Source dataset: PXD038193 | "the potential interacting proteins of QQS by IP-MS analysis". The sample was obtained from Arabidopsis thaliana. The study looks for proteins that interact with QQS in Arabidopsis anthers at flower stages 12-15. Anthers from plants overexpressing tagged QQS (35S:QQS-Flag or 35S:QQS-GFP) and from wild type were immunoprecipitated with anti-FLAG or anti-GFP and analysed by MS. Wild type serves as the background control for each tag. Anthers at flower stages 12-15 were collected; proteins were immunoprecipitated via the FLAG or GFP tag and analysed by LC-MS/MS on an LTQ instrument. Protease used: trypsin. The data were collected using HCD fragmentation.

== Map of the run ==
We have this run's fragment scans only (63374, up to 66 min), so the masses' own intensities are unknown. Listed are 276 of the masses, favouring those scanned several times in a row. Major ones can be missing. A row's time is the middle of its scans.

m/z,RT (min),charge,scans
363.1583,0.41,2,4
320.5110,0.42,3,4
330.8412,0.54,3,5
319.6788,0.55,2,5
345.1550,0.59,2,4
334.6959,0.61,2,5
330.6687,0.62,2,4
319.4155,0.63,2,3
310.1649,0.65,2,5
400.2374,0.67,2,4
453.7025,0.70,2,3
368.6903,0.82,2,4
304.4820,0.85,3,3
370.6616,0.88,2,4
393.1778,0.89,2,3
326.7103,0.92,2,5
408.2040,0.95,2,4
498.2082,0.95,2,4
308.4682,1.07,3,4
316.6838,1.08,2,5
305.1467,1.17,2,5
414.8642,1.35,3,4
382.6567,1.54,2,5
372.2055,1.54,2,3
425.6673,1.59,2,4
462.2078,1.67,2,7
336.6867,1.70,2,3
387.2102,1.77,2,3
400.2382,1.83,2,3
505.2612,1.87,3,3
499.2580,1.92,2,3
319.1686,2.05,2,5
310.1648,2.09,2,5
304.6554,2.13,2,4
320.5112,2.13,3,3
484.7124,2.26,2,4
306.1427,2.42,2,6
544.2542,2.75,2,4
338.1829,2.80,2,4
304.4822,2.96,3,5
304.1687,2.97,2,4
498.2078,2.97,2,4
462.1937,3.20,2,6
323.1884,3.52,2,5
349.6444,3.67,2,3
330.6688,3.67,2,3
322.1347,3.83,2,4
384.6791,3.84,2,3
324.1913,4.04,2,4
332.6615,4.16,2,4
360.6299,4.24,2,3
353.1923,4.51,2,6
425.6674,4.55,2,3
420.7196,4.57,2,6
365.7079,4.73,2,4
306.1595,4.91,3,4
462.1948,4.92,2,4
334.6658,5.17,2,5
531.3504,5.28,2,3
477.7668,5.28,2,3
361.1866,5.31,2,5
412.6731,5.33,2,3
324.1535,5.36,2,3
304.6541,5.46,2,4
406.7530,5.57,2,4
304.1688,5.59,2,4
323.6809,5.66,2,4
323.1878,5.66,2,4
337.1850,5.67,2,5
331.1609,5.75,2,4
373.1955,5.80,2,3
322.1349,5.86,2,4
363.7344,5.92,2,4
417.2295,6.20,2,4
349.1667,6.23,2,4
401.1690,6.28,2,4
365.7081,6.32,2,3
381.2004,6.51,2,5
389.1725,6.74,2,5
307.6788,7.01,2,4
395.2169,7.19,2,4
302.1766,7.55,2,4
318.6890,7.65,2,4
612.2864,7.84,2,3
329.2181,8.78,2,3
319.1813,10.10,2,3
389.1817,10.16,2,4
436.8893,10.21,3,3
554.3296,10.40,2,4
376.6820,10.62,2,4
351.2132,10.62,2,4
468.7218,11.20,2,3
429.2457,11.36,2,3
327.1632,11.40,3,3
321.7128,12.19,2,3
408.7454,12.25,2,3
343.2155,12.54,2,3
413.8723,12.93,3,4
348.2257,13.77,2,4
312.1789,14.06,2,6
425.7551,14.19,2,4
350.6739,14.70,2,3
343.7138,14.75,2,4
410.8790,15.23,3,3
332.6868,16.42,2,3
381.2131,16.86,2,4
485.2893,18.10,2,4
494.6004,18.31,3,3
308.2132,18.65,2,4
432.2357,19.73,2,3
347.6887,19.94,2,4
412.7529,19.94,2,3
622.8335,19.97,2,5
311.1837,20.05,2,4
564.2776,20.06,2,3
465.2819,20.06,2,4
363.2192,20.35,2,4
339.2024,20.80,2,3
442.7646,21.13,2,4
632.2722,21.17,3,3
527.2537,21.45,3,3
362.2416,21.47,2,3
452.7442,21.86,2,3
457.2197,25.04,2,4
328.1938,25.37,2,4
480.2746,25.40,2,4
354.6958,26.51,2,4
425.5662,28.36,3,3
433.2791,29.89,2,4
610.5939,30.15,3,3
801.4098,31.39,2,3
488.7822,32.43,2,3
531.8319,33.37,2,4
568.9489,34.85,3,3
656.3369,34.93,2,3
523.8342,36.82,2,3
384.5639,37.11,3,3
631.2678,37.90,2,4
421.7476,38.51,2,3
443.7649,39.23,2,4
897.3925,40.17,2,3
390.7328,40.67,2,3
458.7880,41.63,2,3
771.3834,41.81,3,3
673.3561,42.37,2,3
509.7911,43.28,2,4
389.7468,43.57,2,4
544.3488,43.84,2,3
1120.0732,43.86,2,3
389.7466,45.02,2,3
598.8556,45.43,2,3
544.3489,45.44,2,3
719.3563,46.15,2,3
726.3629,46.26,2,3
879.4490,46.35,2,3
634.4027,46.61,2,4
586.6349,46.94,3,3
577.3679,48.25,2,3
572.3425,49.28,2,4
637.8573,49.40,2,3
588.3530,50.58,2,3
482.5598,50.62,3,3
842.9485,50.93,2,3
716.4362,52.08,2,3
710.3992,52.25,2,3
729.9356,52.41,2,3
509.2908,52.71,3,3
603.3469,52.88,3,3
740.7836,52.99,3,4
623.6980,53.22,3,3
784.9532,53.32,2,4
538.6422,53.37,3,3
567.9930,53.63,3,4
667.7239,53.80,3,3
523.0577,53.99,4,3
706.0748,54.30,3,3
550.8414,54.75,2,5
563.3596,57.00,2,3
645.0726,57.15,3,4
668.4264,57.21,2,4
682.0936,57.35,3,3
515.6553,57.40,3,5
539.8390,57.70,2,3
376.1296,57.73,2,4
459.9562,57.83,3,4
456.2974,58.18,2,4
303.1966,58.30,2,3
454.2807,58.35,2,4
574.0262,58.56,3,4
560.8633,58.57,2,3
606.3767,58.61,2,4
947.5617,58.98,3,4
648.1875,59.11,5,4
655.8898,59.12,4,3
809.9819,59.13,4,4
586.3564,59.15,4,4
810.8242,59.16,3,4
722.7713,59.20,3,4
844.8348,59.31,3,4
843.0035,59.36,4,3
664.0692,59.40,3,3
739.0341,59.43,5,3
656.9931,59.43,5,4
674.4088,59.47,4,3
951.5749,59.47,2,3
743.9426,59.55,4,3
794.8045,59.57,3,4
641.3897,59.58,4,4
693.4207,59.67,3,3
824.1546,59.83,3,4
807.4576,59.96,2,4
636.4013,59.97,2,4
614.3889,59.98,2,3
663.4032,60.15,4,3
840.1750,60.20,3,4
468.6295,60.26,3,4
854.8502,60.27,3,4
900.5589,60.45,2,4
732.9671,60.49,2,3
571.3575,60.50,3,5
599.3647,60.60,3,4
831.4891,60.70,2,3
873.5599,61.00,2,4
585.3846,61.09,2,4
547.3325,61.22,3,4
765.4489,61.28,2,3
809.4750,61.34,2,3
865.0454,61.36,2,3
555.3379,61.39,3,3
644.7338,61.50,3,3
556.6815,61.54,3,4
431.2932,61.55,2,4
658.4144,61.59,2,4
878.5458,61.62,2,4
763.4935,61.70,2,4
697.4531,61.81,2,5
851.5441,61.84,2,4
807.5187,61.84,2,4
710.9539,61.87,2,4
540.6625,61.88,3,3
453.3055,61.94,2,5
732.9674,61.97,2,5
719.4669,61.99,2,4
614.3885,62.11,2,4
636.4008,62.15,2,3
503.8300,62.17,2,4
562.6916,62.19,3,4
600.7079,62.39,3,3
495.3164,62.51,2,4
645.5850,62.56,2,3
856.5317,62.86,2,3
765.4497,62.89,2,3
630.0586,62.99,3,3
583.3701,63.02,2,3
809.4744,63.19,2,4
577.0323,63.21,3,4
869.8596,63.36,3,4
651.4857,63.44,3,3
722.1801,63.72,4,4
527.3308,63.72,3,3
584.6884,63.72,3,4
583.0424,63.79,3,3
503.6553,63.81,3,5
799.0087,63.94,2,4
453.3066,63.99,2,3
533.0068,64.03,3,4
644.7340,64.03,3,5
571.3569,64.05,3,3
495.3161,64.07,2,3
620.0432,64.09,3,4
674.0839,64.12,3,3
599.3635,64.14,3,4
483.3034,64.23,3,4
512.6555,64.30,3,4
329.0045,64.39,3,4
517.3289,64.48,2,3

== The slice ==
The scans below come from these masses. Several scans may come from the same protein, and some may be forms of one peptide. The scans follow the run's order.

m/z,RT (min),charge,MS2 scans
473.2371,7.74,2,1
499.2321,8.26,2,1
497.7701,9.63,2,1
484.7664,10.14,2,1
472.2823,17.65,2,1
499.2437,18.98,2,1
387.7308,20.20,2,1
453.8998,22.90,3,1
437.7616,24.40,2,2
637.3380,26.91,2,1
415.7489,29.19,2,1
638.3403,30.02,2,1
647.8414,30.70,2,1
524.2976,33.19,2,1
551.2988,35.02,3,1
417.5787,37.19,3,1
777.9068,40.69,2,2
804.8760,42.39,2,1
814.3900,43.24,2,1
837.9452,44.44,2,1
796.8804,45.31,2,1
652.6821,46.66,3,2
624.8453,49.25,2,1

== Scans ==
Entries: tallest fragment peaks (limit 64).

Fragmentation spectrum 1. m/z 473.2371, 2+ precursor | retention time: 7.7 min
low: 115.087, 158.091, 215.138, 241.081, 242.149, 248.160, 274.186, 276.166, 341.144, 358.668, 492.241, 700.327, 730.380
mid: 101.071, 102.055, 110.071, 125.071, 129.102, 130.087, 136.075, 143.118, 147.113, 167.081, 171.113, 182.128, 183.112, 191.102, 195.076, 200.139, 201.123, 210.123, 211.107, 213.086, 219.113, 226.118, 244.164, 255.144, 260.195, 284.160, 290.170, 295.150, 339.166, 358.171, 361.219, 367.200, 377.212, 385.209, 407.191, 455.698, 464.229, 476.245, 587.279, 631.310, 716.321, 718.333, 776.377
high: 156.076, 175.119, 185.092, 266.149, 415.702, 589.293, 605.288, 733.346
Interpreted peaks: 175.119 y1 +R, 276.166 y2 +T, 377.212 y3 +T, 492.241 y4 +D, 589.293 y5 +P, 295.150 y5(2+), 718.333 y6 +E, 158.091 y1-NH3, 700.327 y6-H2O, 210.123 b2-H2O, 211.107 b2-NH3, 339.166 b3-H2O, 101.071 a1, 200.139 a2, 464.229 p-H2O(2+), 102.055 imm E
Best match: QVEPDTTR
ID confidence: 99%
From: Serine/threonine-protein phosphatase PP2A-2 catalytic subunit (PP2A2, Q07098) (or a close relative)

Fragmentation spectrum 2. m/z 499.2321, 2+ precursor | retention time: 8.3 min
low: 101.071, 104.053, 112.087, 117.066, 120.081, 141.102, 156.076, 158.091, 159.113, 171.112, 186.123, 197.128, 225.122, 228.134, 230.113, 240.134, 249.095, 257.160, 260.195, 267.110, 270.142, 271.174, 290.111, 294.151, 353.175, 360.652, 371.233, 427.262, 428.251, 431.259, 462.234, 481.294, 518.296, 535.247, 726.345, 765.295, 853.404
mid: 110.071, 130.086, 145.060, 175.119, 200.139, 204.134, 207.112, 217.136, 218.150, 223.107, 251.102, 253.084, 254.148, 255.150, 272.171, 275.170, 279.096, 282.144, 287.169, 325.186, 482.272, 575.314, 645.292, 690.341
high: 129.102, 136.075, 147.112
Interpreted peaks: 147.112 y1 +K, 204.134 y2 +G, 275.170 y3 +A, 431.259 y5 +GV, 518.296 y6 +S, 575.314 y7 +G, 690.341 y8 +D, 853.404 y9 +Y, 145.060 b2 +GS, 129.102 y1-H2O, 130.086 y1-NH3, 186.123 y2-H2O, 257.160 y3-H2O, 290.111 b3-H2O, 117.066 a2, 228.134 int GVA, 136.075 imm Y
Best match: GSYDGSGVAGK
ID confidence: 99%
From: Brefeldin A-inhibited guanine nucleotide-exchange protein 3 (BIG3, Q9LPC5)

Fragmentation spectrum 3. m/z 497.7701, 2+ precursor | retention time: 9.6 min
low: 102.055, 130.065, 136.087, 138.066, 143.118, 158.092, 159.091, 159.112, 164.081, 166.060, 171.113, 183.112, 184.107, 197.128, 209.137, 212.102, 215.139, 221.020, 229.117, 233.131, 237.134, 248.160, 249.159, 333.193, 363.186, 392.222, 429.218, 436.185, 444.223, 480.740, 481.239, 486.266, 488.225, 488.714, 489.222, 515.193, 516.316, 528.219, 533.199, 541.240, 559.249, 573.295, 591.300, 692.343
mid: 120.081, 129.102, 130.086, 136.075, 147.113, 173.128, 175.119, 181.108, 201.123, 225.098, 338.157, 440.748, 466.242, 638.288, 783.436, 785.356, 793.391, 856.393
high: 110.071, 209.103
Interpreted peaks: 147.113 y1 +K, 486.266 y5, 573.295 y6 +S, 783.436 y8 +PL, 392.222 y8(2+), 440.748 y9(2+) +P, 212.102 b2 +NP, 129.102 y1-H2O, 130.086 y1-NH3, 184.107 a2
Best match: NPPLSPQGGK
ID confidence: 90%
From: Brefeldin A-inhibited guanine nucleotide-exchange protein 3 (BIG3, Q9LPC5)
Likely interfering peptide: HAFGDQYR (2+, m/z 497.23): 175.119 y1, 209.103 b2, 466.242 y3, 528.219 b5, 638.288 y5, 785.356 y6, 856.393 y7

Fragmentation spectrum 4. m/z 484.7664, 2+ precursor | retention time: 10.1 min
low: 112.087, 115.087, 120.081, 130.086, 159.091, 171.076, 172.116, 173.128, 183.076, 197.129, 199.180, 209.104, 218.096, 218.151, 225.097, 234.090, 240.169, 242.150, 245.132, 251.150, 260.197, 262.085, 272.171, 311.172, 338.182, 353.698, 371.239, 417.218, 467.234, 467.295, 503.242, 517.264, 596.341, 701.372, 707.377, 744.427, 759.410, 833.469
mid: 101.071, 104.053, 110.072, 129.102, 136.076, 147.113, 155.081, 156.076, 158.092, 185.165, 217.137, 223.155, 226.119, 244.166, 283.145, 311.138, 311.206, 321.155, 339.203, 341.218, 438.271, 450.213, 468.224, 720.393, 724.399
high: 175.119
Interpreted peaks: 147.113 y1 +K, 244.166 y2 +P, 341.218 y3 +P, 438.271 y4 +P, 596.341 y6 +SA, 724.399 y7 +Q, 245.132 b2 +ML, 129.102 y1-H2O, 130.086 y1-NH3, 707.377 y7-NH3, 353.698 y7-H2O(2+), 217.137 a2, 101.071 imm Q, 104.053 imm M
Best match: MLQSAPPPK
ID confidence: 99%
From: Cleavage and polyadenylation specificity factor subunit 2 (CPSF100, Q9LKF9)

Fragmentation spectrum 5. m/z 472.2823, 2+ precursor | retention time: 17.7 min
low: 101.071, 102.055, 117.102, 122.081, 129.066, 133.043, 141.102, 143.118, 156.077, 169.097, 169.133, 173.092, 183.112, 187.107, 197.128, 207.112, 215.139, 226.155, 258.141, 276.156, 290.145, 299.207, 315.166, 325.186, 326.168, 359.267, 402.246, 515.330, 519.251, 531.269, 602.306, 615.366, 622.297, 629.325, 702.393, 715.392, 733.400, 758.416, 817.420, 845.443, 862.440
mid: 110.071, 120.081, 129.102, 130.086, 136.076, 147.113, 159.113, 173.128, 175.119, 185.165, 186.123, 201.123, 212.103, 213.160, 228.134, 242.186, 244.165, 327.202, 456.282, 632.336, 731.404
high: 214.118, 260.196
Interpreted peaks: 175.119 y1 +R, 290.145 y2 +D, 519.251 y4 +TQ, 632.336 y5 +I, 731.404 y6 +V, 213.160 b2 +IV, 185.165 a2, 101.071 imm Q
Best match: IVVITQDR
ID confidence: 50%
Other contenders: VIVITQDR (40%)
From: Disease resistance protein RPP2A (RPP2A, F4JT78), if the peptide is right

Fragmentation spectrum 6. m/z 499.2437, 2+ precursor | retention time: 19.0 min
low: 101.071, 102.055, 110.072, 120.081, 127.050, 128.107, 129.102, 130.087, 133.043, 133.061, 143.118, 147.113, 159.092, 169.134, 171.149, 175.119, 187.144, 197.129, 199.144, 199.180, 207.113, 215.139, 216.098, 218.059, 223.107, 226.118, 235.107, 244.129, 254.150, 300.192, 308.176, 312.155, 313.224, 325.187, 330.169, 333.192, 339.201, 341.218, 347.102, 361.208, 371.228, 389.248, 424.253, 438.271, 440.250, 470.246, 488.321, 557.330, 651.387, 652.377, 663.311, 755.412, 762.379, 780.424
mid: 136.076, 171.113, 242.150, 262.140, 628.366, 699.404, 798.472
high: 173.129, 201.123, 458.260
Interpreted peaks: 175.119 y1 +R, 389.248 y3 +TL, 488.321 y4 +V, 651.387 y5 +Y, 780.424 y6 +E, 218.059 b2 +C[+57.0215]G, 347.102 b3 +E, 133.043 a1, 102.055 imm E, 136.076 imm Y
Best match: C[+57.0215]GEYVTLR
ID confidence: 90%
From: Cleavage and polyadenylation specificity factor subunit 2 (CPSF100, Q9LKF9)
Likely interfering peptide: TVVAAVPVDK (2+, m/z 499.80): 147.113 y1, 201.123 b2, 262.140 y2, 300.192 b3, 361.208 y3, 371.228 b4, 458.260 y4, 557.330 y5, 628.366 y6, 699.404 y7, 798.472 y8

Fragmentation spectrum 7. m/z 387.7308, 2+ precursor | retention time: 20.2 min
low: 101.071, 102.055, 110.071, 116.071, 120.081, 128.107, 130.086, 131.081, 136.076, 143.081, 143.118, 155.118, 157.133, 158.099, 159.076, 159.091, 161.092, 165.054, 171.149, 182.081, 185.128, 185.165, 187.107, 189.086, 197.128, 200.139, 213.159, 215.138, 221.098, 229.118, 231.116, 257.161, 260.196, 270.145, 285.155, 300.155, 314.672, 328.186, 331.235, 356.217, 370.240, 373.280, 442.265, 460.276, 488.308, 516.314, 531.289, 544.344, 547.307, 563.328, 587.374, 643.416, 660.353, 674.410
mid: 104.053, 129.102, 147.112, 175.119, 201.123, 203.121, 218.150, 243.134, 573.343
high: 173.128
Interpreted peaks: 147.112 y1 +K, 260.196 y2 +L, 373.280 y3 +L, 544.344 y5 +NG, 643.416 y6 +V, 231.116 b2 +MV, 129.102 y1-H2O, 130.086 y1-NH3, 203.121 a2, 104.053 imm M
Best match: MVNGLLK
ID confidence: 98%
From: Brefeldin A-inhibited guanine nucleotide-exchange protein 3 (BIG3, Q9LPC5) (or a close relative)

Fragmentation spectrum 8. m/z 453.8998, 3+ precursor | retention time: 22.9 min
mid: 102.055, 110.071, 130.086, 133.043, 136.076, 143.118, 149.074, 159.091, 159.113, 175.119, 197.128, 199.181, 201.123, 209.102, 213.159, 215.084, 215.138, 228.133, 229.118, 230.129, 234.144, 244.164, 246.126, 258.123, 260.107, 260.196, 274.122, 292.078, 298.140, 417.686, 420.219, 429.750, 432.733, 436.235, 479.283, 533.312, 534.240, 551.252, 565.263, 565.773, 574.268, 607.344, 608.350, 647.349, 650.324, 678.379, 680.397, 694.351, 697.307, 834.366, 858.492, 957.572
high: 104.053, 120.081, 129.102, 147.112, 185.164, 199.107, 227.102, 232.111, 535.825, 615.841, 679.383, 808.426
Interpreted peaks: 175.119 y1 +R, 534.240 y4 +NMN, 697.307 y5 +Y, 834.366 y6 +H, 417.686 y6(2+), 574.268 y9(2+) +EIA, 213.159 b2 +IV, 565.263 y9-H2O(2+), 808.426 b7-H2O, 185.164 a2, 102.055 imm E, 104.053 imm M, 110.071 imm H, 136.076 imm Y
Best match: IVEIAHYNMNR
ID confidence: 80%
Other contenders: LVEIAHYNMNR (20%)
From: Brefeldin A-inhibited guanine nucleotide-exchange protein 3 (BIG3, Q9LPC5) (or a close relative)

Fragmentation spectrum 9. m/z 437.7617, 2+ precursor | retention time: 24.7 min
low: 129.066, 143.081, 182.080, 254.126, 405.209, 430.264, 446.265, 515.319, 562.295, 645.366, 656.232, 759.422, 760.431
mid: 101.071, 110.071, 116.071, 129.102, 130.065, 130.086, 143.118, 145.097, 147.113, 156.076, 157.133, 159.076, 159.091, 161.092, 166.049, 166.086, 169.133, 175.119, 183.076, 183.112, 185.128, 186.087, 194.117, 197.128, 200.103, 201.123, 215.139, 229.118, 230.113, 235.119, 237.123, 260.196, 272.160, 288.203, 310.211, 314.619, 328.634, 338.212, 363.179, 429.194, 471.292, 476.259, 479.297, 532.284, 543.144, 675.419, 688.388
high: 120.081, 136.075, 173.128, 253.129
Interpreted peaks: 156.076 y1 +H, 253.129 y2 +P, 479.297 y4 +LL, 675.419 y6 +PV, 338.212 y6(2+), 200.103 b2 +AQ, 235.119 y2-H2O, 183.076 b2-NH3, 310.211 int PVL, 101.071 imm Q, 110.071 imm H
Best match: AQPVLLPH
ID confidence: 95%
From: Argininosuccinate lyase, chloroplastic (At5g10920, Q9LEU8)

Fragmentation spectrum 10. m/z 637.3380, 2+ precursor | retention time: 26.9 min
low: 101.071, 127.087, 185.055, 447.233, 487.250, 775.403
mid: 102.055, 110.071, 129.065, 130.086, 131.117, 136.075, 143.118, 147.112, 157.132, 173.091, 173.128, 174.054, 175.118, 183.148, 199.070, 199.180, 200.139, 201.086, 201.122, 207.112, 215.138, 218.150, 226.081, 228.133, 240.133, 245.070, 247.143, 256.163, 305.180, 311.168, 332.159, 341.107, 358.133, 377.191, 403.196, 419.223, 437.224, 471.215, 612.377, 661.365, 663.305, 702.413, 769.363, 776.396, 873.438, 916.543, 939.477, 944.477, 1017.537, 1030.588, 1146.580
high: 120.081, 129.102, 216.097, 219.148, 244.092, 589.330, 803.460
Interpreted peaks: 147.112 y1 +K, 218.150 y2 +A, 305.180 y3 +S, 419.223 y4 +N, 589.330 y6 +GL, 702.413 y7 +L, 803.460 y8 +T, 916.543 y9 +L, 1030.588 y10 +N, 244.092 b2 +NE, 358.133 b3 +N, 471.215 b4 +L, 129.102 y1-H2O, 130.086 y1-NH3, 200.139 y2-H2O, 201.122 y2-NH3, 226.081 b2-H2O, 341.107 b3-NH3, 216.097 a2, 102.055 imm E
Best match: NENLTLGLNSAK
ID confidence: 99%
From: Fimbrin-5 (FIM5, Q9FKI0)

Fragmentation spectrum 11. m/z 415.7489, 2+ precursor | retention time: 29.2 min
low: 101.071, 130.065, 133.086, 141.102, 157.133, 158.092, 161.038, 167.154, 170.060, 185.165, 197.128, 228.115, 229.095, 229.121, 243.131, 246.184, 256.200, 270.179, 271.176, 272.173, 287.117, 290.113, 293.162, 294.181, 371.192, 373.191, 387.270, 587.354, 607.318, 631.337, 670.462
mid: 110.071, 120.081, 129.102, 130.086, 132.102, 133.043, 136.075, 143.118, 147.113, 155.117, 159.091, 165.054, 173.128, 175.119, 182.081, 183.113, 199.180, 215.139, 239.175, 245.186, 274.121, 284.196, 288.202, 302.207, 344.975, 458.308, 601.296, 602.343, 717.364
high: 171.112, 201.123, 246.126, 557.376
Interpreted peaks: 175.119 y1 +R, 288.202 y2 +L, 387.270 y3 +V, 458.308 y4 +A, 557.376 y5 +V, 670.462 y6 +L, 274.121 b2 +C[+57.0215]L, 373.191 b3 +V, 158.092 y1-NH3, 271.176 y2-NH3, 133.043 a1, 246.126 a2, 270.179 int VAV, 284.196 int LVA
Best match: C[+57.0215]LVAVLR
ID confidence: 99%
From: Brefeldin A-inhibited guanine nucleotide-exchange protein 3 (BIG3, Q9LPC5)

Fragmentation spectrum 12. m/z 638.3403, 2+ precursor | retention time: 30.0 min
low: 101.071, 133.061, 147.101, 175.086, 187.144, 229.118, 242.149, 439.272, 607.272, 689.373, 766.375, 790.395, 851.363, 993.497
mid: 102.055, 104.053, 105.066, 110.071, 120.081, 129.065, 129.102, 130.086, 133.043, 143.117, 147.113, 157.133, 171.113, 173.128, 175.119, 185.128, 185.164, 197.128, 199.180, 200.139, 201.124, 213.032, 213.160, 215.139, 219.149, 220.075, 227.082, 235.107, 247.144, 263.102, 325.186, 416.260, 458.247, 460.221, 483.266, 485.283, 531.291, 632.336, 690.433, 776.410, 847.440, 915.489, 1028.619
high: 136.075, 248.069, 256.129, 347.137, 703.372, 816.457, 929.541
Interpreted peaks: 175.119 y1 +R, 416.260 y4 +VAA, 531.291 y5 +D, 632.336 y6 +T, 703.372 y7 +A, 816.457 y8 +I, 929.541 y9 +L, 248.069 b2 +SC[+57.0215], 347.137 b3 +V, 460.221 b4 +L, 220.075 a2, 143.117 int VA-CO, 157.133 int IA-CO, 171.113 int VA, 185.128 int IA, 185.164 int VL-CO, 213.160 int VL, 242.149 int VAA, 133.043 imm C(cam)
Best match: SC[+57.0215]VLIATDVAAR
ID confidence: 99%
From: DEAD-box ATP-dependent RNA helicase 40 (RH40, Q9SQV1)

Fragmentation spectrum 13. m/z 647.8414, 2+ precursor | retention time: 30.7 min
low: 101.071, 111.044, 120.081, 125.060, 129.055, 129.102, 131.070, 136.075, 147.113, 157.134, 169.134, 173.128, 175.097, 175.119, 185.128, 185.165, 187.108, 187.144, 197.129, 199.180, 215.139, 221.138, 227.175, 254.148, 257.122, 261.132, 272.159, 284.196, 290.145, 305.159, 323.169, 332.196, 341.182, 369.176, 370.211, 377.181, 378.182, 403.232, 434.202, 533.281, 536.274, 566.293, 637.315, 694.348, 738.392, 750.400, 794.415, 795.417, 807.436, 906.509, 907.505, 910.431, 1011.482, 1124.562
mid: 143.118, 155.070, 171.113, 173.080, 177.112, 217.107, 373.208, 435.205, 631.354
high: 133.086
Interpreted peaks: 147.113 y1 +K, 373.208 y3 +PE, 536.274 y4 +Y, 637.315 y5 +T, 750.400 y6 +L, 910.431 y7 +C[+57.0215], 1011.482 y8 +T, 1124.562 y9 +I, 171.113 b2 +AV, 284.196 b3 +I, 129.102 y1-H2O, 143.118 a2, 136.075 imm Y
Best match: AVITC[+57.0215]LTYPEK
ID confidence: 99%
From: Annexin D2 (ANN2, Q9XEE2)

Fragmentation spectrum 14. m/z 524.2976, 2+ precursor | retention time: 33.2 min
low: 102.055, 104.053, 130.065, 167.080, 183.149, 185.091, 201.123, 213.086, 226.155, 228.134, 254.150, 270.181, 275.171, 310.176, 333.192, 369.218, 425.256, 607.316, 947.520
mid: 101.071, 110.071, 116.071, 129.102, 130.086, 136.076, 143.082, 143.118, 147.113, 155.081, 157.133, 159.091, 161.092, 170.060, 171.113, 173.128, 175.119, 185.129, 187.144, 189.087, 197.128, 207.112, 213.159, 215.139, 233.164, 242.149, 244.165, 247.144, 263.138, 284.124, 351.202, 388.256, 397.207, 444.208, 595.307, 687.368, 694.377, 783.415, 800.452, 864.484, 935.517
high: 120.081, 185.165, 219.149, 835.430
Interpreted peaks: 147.113 y1 +K, 275.171 y3 +GA, 388.256 y4 +L, 835.430 y8, 213.159 b2 +LV, 270.181 b3 +G, 129.102 y1-H2O, 130.086 y1-NH3, 201.123 y2-NH3, 185.165 a2, 242.149 int LGA, 101.071 imm Q, 120.081 imm F
Best match: LVGFQDLGAK
ID confidence: 85%
Other contenders: VFITDNLPK picked at isotope +1 (10%)
From: Thioredoxin domain-containing protein PLP3B (PLP3B, Q8LCV1)

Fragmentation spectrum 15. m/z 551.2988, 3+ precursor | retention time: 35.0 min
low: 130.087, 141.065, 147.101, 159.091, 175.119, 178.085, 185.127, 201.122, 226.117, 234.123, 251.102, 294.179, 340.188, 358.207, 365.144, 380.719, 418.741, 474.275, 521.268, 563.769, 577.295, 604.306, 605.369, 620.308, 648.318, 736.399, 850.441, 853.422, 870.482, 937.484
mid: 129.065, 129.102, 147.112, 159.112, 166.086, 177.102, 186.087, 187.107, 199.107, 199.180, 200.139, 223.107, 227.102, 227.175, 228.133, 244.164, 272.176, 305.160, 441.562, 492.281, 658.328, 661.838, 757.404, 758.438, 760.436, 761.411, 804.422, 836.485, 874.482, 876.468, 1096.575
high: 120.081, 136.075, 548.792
Interpreted peaks: 147.112 y1 +K, 474.275 y4 +PMV, 563.769 y10(2+), 620.308 y11(2+) +L, 187.107 b2 +SV, 129.102 y1-H2O, 130.087 y1-NH3, 159.112 a2
Best match: SVILLNTDAHNPMVK
ID confidence: 75%
From: Brefeldin A-inhibited guanine nucleotide-exchange protein 3 (BIG3, Q9LPC5), if the peptide is right

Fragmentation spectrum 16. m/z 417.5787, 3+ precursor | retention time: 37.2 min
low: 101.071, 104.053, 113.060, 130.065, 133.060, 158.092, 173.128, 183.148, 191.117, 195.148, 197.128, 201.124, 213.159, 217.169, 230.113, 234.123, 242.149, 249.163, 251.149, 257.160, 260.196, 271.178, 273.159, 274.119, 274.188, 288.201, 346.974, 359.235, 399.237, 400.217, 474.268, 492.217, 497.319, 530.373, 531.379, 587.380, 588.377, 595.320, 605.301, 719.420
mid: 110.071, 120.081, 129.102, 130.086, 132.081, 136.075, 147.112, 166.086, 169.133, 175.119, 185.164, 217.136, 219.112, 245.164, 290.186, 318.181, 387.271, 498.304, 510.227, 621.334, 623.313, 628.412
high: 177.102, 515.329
Interpreted peaks: 175.119 y1 +R, 274.188 y2 +V, 387.271 y3 +I, 515.329 y4 +Q, 628.412 y5 +L, 251.149 b2 +IH, 510.227 b5 +GDS, 623.313 b6 +L, 158.092 y1-NH3, 257.160 y2-NH3, 497.319 y4-H2O, 498.304 y4-NH3, 492.217 b5-H2O, 605.301 b6-H2O, 595.320 a6, 101.071 imm Q, 110.071 imm H
Best match: IHGDSLLQIVR
ID confidence: 99%
From: Brefeldin A-inhibited guanine nucleotide-exchange protein 3 (BIG3, Q9LPC5)

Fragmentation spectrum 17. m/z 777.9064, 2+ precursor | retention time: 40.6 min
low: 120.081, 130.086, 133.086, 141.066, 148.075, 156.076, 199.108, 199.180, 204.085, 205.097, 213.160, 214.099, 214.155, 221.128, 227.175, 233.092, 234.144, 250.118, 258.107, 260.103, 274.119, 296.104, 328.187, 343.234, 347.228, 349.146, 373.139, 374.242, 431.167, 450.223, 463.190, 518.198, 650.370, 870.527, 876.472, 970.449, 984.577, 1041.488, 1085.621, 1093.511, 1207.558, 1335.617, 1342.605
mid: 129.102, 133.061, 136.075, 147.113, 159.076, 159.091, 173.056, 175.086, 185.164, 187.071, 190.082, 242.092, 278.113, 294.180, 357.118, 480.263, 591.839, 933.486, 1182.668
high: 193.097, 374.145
Interpreted peaks: 147.113 y1 +K, 234.144 y2 +S, 347.228 y3 +L, 870.527 y8, 984.577 y10 +GG, 1085.621 y11 +T, 1182.668 y12 +P, 591.839 y12(2+), 187.071 b2 +GE, 258.107 b3 +A, 373.139 b4 +D, 129.102 y1-H2O, 130.086 y1-NH3, 159.076 a2
Best match: GEADPTGGPEALLLSK
ID confidence: 99%
From: Brefeldin A-inhibited guanine nucleotide-exchange protein 3 (BIG3, Q9LPC5)

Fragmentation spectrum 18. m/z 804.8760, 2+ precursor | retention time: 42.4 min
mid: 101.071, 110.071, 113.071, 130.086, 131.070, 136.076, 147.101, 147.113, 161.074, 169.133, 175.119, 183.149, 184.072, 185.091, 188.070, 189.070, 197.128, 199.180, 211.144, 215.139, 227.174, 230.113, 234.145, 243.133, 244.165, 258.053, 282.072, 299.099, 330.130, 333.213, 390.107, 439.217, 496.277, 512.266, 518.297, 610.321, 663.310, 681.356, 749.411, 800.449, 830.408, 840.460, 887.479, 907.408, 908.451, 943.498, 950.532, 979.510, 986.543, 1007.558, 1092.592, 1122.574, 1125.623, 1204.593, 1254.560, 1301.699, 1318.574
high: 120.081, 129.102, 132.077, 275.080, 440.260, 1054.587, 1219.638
Interpreted peaks: 147.113 y1 +K, 234.145 y2 +S, 333.213 y3 +V, 496.277 y4 +Y, 950.532 y8, 1007.558 y9 +G, 1122.574 y10 +D, 1219.638 y11 +P, 610.321 y11(2+), 275.080 b2 +NC[+57.0215], 390.107 b3 +D, 129.102 y1-H2O, 130.086 y1-NH3, 258.053 b2-NH3, 136.076 imm Y
Best match: NC[+57.0215]DPDGPLMLYVSK
ID confidence: 90%

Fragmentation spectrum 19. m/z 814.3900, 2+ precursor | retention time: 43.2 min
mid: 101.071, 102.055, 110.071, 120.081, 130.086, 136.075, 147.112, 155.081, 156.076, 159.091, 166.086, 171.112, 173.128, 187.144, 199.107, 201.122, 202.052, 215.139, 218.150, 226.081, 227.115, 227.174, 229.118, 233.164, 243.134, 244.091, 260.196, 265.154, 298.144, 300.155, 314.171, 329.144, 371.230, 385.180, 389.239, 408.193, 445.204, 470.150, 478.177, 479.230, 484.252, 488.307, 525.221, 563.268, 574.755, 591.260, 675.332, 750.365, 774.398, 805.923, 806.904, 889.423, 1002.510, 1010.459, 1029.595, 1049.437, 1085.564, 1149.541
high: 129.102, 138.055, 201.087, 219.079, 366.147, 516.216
Interpreted peaks: 147.112 y1 +K, 218.150 y2 +A, 675.332 y6, 774.398 y7 +V, 889.423 y8 +D, 1002.510 y9 +I, 1149.541 y10 +M[+15.9949], 219.079 b2 +AM[+15.9949], 366.147 b3 +F, 479.230 b4 +L, 129.102 y1-H2O, 130.086 y1-NH3, 201.122 y2-NH3, 155.081 b2-CH4SO, 408.193 int M[+15.9949]FL, 102.055 imm E, 120.081 imm F
Best match: AM[+15.9949]FLM[+15.9949]IDVDENVAK
ID confidence: 99%
From: Large ribosomal subunit protein uL4c (RPL4, O50061)

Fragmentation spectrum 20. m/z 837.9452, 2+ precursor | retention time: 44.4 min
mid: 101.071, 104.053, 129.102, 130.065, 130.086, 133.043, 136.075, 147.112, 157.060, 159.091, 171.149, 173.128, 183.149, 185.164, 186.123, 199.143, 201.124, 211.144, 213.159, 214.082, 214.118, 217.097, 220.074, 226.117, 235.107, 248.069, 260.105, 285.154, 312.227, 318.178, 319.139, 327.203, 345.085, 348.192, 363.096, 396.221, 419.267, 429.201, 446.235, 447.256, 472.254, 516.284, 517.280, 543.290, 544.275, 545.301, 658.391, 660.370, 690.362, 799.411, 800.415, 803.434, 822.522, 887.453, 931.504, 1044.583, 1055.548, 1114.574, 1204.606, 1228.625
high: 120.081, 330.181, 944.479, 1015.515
Interpreted peaks: 147.112 y1 +K, 318.178 y3 +GN, 446.235 y4 +Q, 545.301 y5 +V, 658.391 y6 +I, 887.453 y8 +ND, 944.479 y9 +G, 1015.515 y10 +A, 1114.574 y11 +V, 1228.625 y12 +N, 235.107 b2 +FS, 348.192 b3 +L, 447.256 b4 +V, 660.370 b6 +NV, 129.102 y1-H2O, 130.086 y1-NH3, 217.097 b2-H2O, 330.181 b3-H2O, 543.290 b5-H2O, 544.275 b5-NH3, 419.267 a4, 173.128 int SL-CO, 185.164 int LV-CO, 186.123 int VN-CO, 201.124 int SL, 213.159 int LV, 214.118 int VN, 285.154 int NVA, 327.203 int LVN, 101.071 imm Q, 120.081 imm F
Best match: FSLVNVAGNDIVQGNK
ID confidence: 99%
From: Fimbrin-5 (FIM5, Q9FKI0) (or a close relative)

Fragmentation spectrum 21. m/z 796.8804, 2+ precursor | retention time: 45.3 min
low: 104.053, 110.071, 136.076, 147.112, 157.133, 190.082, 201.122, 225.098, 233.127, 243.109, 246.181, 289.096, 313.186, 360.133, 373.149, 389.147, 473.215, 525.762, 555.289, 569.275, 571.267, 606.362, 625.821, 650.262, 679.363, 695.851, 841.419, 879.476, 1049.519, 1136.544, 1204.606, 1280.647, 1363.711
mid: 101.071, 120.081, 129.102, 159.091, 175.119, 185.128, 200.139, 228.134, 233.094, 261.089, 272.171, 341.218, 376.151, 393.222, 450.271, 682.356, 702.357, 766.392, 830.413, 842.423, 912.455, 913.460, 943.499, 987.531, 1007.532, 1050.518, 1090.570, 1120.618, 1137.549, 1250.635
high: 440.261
Interpreted peaks: 175.119 y1 +R, 272.171 y2 +P, 440.261 y4 +PA, 555.289 y5 +D, 702.357 y6 +F, 830.413 y7 +Q, 943.499 y8 +L, 1090.570 y9 +F, 1204.606 y10 +N, 261.089 b2 +ME, 389.147 b3 +Q, 650.262 b5 +NF, 233.094 a2, 101.071 imm Q, 104.053 imm M, 120.081 imm F
Best match: MEQNFLQFDPAPR
ID confidence: 99%
From: Serine/threonine-protein phosphatase PP2A-2 catalytic subunit (PP2A2, Q07098) (or a close relative)

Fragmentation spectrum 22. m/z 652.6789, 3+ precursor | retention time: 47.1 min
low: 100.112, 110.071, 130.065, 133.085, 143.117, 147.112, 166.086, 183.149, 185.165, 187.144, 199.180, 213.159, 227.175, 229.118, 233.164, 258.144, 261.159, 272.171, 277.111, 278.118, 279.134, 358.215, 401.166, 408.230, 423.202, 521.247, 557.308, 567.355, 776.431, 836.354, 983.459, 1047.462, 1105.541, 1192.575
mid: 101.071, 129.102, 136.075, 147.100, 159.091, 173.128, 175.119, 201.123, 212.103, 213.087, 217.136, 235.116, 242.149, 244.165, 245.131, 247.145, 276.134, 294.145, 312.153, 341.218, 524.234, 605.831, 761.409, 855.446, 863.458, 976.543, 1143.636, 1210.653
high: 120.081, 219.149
Interpreted peaks: 175.119 y1 +R, 776.431 y6, 863.458 y7 +S, 976.543 y8 +L, 557.308 y9(2+) +H, 1210.653 y10 +P, 605.831 y10(2+), 761.409 y13(2+) +PDV, 855.446 y15(2+) +TS, 247.145 b2 +FV, 219.149 a2, 173.128 int VT-CO, 201.123 int VT, 213.087 int PD, 229.118 int VE, 312.153 int PDV, 401.166 int TSPD, 110.071 imm H, 120.081 imm F, 136.075 imm Y
Best match: FVTSPDVPHLSPVEIYR
ID confidence: 99%
From: DEAD-box ATP-dependent RNA helicase 40 (RH40, Q9SQV1)

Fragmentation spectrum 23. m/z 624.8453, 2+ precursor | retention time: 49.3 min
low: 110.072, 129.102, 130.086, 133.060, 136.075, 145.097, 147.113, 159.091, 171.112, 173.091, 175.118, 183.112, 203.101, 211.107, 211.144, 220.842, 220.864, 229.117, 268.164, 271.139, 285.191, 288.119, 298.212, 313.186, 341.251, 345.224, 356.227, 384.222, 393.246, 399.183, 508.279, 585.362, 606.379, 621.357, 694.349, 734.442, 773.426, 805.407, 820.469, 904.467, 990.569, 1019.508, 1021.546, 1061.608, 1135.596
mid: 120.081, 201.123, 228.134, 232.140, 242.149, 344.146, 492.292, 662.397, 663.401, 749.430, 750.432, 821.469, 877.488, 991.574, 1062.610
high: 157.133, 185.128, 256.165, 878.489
Interpreted peaks: 147.113 y1 +K, 393.246 y3 +FV, 508.279 y4 +D, 621.357 y5 +I, 734.442 y6 +I, 1021.546 y9 +SEA, 1135.596 y10 +N, 228.134 b2 +LN, 129.102 y1-H2O, 130.086 y1-NH3, 211.107 b2-NH3, 120.081 imm F
Best match: LNSEAIIDFVK
ID confidence: 90%
From: Brefeldin A-inhibited guanine nucleotide-exchange protein 3 (BIG3, Q9LPC5) (or a close relative)

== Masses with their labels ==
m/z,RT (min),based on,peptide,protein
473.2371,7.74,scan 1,QVEPDTTR,PP2A2 (or a close relative)
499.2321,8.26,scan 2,GSYDGSGVAGK,BIG3
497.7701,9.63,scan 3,NPPLSPQGGK,BIG3
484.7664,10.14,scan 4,MLQSAPPPK,CPSF100
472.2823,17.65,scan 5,IVVITQDR (only a guess),"RPP2A, if the peptide is right"
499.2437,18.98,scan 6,C[+57.0215]GEYVTLR,CPSF100
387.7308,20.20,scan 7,MVNGLLK,BIG3 (or a close relative)
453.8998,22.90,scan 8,IVEIAHYNMNR (I or L uncertain),BIG3 (or a close relative)
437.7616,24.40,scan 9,AQPVLLPH,At5g10920
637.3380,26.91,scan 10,NENLTLGLNSAK,FIM5
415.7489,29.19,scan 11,C[+57.0215]LVAVLR,BIG3
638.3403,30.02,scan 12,SC[+57.0215]VLIATDVAAR,RH40
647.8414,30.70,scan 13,AVITC[+57.0215]LTYPEK,ANN2
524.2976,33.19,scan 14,LVGFQDLGAK,PLP3B
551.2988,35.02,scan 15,SVILLNTDAHNPMVK (uncertain),"BIG3, if the peptide is right"
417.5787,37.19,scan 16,IHGDSLLQIVR,BIG3
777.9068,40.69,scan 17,GEADPTGGPEALLLSK,BIG3
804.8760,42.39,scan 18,NC[+57.0215]DPDGPLMLYVSK,-
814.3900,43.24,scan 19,AM[+15.9949]FLM[+15.9949]IDVDENVAK,RPL4
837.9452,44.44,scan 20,FSLVNVAGNDIVQGNK,FIM5 (or a close relative)
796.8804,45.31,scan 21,MEQNFLQFDPAPR,PP2A2 (or a close relative)
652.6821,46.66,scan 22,FVTSPDVPHLSPVEIYR,RH40
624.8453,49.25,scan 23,LNSEAIIDFVK,BIG3 (or a close relative)

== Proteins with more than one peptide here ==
- Scans 1 and 21: 2 peptides of Serine/threonine-protein phosphatase PP2A-2 catalytic subunit (PP2A2, Q07098). These scans cover residues 279-299 of its 306 residues. Each could also come from a close relative.
- Scans 2, 3, 7, 8, 11, 16, 17 and 23: 8 peptides of Brefeldin A-inhibited guanine nucleotide-exchange protein 3 (BIG3, Q9LPC5). These scans cover residues 116-131, 166-176, 496-502, 530-536, 1026-1036, 1072-1082, 1106-1116 and 1303-1312 of its 1750 residues. 3 of the peptides could also come from a close relative. Scan 15 may belong here too.
- Scans 4 and 6: 2 peptides of Cleavage and polyadenylation specificity factor subunit 2 (CPSF100, Q9LKF9). These scans cover residues 365-373 and 691-698 of its 739 residues.
- Scans 10 and 20: 2 peptides of Fimbrin-5 (FIM5, Q9FKI0). These scans cover residues 194-205 and 468-483 of its 687 residues. 1 of the peptides could also come from a close relative.
- Scans 12 and 22: 2 peptides of DEAD-box ATP-dependent RNA helicase 40 (RH40, Q9SQV1). These scans cover residues 402-418 and 730-741 of its 1088 residues.